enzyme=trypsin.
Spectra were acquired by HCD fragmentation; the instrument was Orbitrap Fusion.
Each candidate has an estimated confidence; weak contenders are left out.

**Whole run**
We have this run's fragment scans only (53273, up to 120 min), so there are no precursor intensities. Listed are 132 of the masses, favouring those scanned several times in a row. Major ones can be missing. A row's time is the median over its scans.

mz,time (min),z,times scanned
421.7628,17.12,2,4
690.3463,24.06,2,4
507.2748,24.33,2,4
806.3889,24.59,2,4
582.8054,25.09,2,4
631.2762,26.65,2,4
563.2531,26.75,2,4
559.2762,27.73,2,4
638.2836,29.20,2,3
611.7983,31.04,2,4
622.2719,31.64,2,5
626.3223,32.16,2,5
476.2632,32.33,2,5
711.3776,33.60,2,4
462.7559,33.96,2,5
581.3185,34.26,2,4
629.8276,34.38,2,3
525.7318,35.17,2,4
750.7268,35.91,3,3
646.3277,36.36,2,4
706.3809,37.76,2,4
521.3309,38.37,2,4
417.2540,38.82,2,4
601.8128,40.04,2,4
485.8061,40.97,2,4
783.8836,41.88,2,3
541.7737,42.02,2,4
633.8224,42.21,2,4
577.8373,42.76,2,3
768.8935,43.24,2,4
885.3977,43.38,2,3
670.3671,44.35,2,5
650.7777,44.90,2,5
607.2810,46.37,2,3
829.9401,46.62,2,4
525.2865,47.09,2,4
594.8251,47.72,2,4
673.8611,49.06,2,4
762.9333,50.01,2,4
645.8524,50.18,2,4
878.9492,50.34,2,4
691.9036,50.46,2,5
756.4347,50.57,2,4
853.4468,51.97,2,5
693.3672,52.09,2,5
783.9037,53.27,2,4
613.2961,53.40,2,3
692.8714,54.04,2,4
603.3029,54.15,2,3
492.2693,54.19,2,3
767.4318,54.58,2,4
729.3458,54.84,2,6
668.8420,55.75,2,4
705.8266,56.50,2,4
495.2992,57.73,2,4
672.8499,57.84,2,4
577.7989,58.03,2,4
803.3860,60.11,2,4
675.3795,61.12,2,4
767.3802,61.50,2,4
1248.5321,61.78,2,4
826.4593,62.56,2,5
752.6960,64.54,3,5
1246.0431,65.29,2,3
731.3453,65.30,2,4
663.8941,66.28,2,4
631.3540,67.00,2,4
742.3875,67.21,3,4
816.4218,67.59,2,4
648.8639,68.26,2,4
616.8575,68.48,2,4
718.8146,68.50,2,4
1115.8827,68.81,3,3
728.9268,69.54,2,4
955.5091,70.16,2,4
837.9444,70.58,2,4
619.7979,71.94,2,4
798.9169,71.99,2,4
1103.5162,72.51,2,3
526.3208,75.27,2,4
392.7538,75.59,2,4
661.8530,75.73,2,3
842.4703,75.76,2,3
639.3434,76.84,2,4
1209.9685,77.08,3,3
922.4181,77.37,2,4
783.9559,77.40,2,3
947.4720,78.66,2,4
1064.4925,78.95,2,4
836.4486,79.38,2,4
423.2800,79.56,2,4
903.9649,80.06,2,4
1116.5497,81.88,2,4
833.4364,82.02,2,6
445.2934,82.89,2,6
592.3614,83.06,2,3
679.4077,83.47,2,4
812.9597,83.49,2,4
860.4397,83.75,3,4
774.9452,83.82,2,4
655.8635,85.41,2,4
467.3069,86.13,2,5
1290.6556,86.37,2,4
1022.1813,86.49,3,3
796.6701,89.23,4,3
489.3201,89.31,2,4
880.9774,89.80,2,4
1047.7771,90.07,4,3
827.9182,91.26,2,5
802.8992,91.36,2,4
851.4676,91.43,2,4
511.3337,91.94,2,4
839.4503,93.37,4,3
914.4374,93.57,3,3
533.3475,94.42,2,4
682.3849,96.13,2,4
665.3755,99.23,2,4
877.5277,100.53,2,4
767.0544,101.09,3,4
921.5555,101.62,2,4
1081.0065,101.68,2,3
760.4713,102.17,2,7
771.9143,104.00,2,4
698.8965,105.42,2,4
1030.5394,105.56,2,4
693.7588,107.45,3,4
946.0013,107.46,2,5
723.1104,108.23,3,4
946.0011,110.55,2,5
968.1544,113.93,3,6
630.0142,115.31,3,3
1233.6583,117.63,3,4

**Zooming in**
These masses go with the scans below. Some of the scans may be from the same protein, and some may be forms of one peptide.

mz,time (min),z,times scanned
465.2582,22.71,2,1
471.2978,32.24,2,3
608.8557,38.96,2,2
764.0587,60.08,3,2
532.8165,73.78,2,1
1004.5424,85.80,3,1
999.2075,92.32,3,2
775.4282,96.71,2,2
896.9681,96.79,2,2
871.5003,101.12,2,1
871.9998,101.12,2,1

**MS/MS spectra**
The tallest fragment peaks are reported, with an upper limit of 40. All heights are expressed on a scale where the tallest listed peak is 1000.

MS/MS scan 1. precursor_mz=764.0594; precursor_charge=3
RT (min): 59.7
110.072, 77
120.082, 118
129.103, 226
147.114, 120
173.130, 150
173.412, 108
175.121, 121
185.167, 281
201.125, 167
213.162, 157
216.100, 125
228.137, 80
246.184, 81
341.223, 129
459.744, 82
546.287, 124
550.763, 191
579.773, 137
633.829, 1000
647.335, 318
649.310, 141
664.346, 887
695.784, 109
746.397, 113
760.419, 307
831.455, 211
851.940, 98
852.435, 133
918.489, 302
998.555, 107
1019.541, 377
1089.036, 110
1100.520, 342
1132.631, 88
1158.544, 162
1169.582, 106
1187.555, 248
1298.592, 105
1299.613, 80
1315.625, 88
Peak labels: 175.121 = y1+, 546.287 = y4+, 647.335 = y5+, 760.419 = y6+, 831.455 = y7+, 918.489 = y8+, 459.744 = y8++, 1019.541 = y9+, 1132.631 = y10+, 851.940 = y15++, 1089.036 = y20++, 201.125 = b2+, 1158.544 = b11+, 579.773 = b11++, 173.130 = a2+, 110.072 = H immonium, 120.082 = F immonium, 852.435 = y15++ M+1
Leading candidate: LSGDSKPTDQELTSAITSHFR 0.99

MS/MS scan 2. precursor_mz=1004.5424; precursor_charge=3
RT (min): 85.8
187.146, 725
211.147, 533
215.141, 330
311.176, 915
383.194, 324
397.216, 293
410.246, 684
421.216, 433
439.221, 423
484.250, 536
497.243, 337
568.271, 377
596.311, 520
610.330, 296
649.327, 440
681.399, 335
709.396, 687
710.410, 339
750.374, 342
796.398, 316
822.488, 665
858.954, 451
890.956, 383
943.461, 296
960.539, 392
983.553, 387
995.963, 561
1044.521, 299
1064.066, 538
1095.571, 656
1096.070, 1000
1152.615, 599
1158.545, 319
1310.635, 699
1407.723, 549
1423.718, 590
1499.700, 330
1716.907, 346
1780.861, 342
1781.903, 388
Peak labels: 1499.700 = y14+, 750.374 = y14++, 1780.861 = y17+, 890.956 = y17++, 1095.571 = y21++, 211.147 = b2+, 397.216 = b4+, 610.330 = b6+, 709.396 = b7+, 822.488 = b8+, 858.954 = y17-CH4SO++, 681.399 = a7+, 311.176 = int(PVN), 410.246 = int(PVNV), 497.243 = int(PEGVN), 596.311 = int(PEGVNV), 1096.070 = y21++ M+1
Leading candidate: IPEGVNVLPVNVPIATQYSHAAGVAYGM[Oxidation]K 0.90

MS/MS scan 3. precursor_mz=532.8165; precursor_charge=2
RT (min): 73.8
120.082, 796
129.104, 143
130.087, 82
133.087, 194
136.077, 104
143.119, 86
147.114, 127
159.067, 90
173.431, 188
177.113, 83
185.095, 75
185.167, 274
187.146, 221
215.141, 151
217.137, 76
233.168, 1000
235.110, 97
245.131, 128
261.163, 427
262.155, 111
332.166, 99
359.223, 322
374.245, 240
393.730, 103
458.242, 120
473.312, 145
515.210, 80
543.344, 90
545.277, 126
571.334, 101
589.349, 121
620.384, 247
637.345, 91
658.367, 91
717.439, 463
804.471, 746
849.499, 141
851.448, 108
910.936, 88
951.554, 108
Peak labels: 147.114 = y1+, 374.245 = y3+, 473.312 = y4+, 620.384 = y5+, 717.439 = y6+, 359.223 = y6++, 804.471 = y7+, 261.163 = b2+, 129.104 = y1-H2O+, 130.087 = y1-NH3+, 393.730 = y7-H2O++, 233.168 = a2+, 185.095 = int(SP), 217.137 = int(PF-CO), 235.110 = int(FS), 245.131 = int(PF), 332.166 = int(FSP), 458.242 = int(PFVN), 571.334 = int(PFVNI), 120.082 = F immonium
Leading candidate: LFSPFVNIK 0.99

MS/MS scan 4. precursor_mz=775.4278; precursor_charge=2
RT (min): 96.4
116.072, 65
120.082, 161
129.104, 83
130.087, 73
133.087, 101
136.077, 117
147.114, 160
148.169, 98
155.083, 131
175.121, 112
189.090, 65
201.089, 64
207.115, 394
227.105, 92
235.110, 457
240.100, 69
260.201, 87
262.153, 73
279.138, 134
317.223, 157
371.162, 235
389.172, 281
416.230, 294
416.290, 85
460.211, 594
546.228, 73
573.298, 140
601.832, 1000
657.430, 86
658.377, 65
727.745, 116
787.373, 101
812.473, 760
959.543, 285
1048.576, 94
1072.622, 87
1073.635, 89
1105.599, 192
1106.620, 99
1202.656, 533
Peak labels: 147.114 = y1+, 260.201 = y2+, 317.223 = y3+, 416.290 = y4+, 657.430 = y6+, 1048.576 = y9+, 1105.599 = y10+, 1202.656 = y11+, 601.832 = y11++, 658.377 = y12++, 235.110 = b2+, 129.104 = y1-H2O+, 130.087 = y1-NH3+, 207.115 = a2+, 155.083 = int(PG), 546.228 = int(PGFED), 120.082 = F immonium
Leading candidate: SFIPGFEDQLVGLK 0.99

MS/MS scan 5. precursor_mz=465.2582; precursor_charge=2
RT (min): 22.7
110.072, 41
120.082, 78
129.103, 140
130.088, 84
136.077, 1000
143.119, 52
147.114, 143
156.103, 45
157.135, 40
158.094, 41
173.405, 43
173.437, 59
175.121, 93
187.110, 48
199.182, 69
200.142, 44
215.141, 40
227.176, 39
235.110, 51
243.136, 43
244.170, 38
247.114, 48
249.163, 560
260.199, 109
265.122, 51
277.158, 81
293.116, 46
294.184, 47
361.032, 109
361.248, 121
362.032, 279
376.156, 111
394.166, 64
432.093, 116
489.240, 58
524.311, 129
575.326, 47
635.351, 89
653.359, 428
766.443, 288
Peak labels: 147.114 = y1+, 260.199 = y2+, 361.248 = y3+, 524.311 = y4+, 653.359 = y5+, 766.443 = y6+, 277.158 = b2+, 129.103 = y1-H2O+, 130.088 = y1-NH3+, 635.351 = y5-H2O+, 249.163 = a2+, 215.141 = int(TL), 243.136 = int(LE), 265.122 = int(YT), 293.116 = int(EY), 376.156 = int(EYT-H2O), 394.166 = int(EYT), 136.077 = Y immonium
Leading candidate: YLEYTLK 0.99

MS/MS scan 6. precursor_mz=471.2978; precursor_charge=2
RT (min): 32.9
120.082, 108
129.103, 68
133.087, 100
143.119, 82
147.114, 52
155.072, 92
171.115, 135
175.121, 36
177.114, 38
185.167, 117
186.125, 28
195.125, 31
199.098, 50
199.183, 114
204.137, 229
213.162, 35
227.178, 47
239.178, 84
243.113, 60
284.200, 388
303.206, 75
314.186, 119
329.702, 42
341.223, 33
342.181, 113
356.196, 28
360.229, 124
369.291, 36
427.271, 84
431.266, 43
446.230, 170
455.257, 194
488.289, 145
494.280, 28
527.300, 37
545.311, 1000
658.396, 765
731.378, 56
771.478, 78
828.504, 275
Peak labels: 147.114 = y1+, 204.137 = y2+, 303.206 = y3+, 360.229 = y4+, 431.266 = y5+, 488.289 = y6+, 545.311 = y7+, 658.396 = y8+, 329.702 = y8++, 771.478 = y9+, 828.504 = y10+, 171.115 = b2+, 284.200 = b3+, 129.103 = y1-H2O+, 186.125 = y2-H2O+, 143.119 = a2+, 199.183 = int(IL-CO), 227.178 = int(IL), 243.113 = int(GGAG), 341.223 = int(GILG)
Leading candidate: LGILGGAGVGK 0.99

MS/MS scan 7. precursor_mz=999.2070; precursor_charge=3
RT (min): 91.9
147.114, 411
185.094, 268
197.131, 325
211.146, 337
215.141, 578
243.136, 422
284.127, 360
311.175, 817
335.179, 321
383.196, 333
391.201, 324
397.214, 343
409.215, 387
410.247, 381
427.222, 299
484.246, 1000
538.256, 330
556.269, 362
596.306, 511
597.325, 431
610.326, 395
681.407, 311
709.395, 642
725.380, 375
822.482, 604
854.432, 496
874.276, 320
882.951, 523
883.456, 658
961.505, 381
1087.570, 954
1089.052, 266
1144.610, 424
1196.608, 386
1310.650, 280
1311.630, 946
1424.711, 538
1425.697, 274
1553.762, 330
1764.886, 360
Compared with scan 2, this peptide measures about 16.01 Da lighter. Shared peaks include that scan's b2+, b4+, b6+, b7+ and b8+. Moved by the same mass, divided by the ion's charge: scan 2's y17+ to 1764.886, y17++ to 882.951, y21++ to 1087.570.
Peak labels: 147.114 = y1+, 335.179 = y3+, 725.380 = y7+, 1764.886 = y17+, 882.951 = y17++, 1087.570 = y21++, 961.505 = y28+++, 211.146 = b2+, 397.214 = b4+, 610.326 = b6+, 709.395 = b7+, 822.482 = b8+, 284.127 = int(PEG), 311.175 = int(PVN), 383.196 = int(PEGV), 391.201 = int(GVAY), 410.247 = int(PVNV), 883.456 = y17++ M+1
Leading candidate: IPEGVNVLPVNVPIATQYSHAAGVAYGMK 0.90

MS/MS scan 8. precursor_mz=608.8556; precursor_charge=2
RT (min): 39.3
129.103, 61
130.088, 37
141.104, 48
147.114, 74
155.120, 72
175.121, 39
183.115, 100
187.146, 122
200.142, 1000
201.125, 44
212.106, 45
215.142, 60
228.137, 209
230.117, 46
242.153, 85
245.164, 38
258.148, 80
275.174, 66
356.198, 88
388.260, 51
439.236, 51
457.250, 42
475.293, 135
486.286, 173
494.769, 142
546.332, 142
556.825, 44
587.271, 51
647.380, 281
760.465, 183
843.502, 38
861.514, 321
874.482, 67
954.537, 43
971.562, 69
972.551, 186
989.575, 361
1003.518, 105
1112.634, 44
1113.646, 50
Peak labels: 147.114 = y1+, 275.174 = y2+, 388.260 = y3+, 475.293 = y4+, 546.332 = y5+, 647.380 = y6+, 760.465 = y7+, 861.514 = y8+, 989.575 = y9+, 228.137 = b2+, 356.198 = b3+, 457.250 = b4+, 129.103 = y1-H2O+, 130.088 = y1-NH3+, 258.148 = y2-NH3+, 843.502 = y8-H2O+, 971.562 = y9-H2O+, 972.551 = y9-NH3+, 486.286 = y9-H2O++, 439.236 = b4-H2O+, 200.142 = a2+, 183.115 = int(SL-H2O), 187.146 = int(TL-CO), 201.125 = int(SL), 212.106 = int(QT-H2O), 215.142 = int(TL), 230.117 = int(QT), 242.153 = int(IQ)
Leading candidate: NIQTLTASLQK 0.99

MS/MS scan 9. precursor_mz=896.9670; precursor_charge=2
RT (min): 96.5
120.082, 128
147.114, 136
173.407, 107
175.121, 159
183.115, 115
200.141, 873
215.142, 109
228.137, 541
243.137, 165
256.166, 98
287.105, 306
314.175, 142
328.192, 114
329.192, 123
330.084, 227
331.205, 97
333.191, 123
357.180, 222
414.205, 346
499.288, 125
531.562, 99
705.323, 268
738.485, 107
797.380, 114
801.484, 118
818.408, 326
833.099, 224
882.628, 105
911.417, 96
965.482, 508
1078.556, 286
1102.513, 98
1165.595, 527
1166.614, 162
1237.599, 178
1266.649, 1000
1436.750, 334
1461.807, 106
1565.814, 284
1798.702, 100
Peak labels: 175.121 = y1+, 333.191 = y3+, 705.323 = y6+, 818.408 = y7+, 965.482 = y8+, 1078.556 = y9+, 1165.595 = y10+, 1266.649 = y11+, 1436.750 = y13+, 228.137 = b2+, 357.180 = b3+, 414.205 = b4+, 200.141 = a2+, 215.142 = int(IT), 243.137 = int(IE), 120.082 = F immonium
Leading candidate: NIEGITSLFINEEASR 0.99

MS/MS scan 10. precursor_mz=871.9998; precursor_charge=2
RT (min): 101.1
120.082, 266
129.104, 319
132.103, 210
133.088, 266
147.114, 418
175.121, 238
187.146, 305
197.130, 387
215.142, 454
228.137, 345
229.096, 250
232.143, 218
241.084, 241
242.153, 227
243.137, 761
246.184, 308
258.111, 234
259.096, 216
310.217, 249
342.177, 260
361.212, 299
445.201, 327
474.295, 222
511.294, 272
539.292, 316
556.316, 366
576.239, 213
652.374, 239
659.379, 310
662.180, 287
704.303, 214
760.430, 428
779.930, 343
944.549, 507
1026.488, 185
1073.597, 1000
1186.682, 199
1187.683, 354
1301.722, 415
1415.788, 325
Peak labels: 147.114 = y1+, 246.184 = y2+, 361.212 = y3+, 474.295 = y4+, 659.379 = y6+, 760.430 = y7+, 944.549 = y9+, 1073.597 = y10+, 1186.682 = y11+, 215.142 = b2+, 556.316 = b5+, 129.104 = y1-H2O+, 197.130 = b2-H2O+, 310.217 = b3-H2O+, 539.292 = b5-NH3+, 652.374 = b6-NH3+, 187.146 = a2+, 228.137 = int(LN), 229.096 = int(NN), 243.137 = int(IE), 1187.683 = y11+ M+1
Leading candidate: LTLNNIEALTNAIDVK at M+1 0.99

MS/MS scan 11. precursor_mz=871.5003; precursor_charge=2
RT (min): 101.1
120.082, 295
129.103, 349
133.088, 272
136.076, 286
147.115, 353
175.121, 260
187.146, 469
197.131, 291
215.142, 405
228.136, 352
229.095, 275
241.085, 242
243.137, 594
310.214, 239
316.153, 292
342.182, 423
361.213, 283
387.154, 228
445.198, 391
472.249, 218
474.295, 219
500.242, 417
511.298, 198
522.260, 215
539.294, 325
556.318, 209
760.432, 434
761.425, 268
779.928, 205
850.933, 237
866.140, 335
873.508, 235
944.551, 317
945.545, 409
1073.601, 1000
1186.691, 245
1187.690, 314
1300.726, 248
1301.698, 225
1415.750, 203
Peak labels: 147.115 = y1+, 361.213 = y3+, 474.295 = y4+, 760.432 = y7+, 873.508 = y8+, 944.551 = y9+, 1073.601 = y10+, 1186.691 = y11+, 1300.726 = y12+, 215.142 = b2+, 556.318 = b5+, 129.103 = y1-H2O+, 197.131 = b2-H2O+, 310.214 = b3-H2O+, 539.294 = b5-NH3+, 187.146 = a2+, 342.182 = int(LNN), 1187.690 = y11+ M+1
Leading candidate: LTLNNIEALTNAIDVK 0.99

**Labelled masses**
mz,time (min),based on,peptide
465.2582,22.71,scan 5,YLEYTLK
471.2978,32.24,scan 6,LGILGGAGVGK
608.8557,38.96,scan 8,NIQTLTASLQK
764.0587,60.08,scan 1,LSGDSKPTDQELTSAITSHFR
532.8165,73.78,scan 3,LFSPFVNIK
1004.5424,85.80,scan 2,IPEGVNVLPVNVPIATQYSHAAGVAYGM[Oxidation]K
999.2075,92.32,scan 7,IPEGVNVLPVNVPIATQYSHAAGVAYGMK
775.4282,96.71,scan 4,SFIPGFEDQLVGLK
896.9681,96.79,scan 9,NIEGITSLFINEEASR
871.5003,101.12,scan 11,LTLNNIEALTNAIDVK
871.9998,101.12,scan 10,LTLNNIEALTNAIDVK at M+1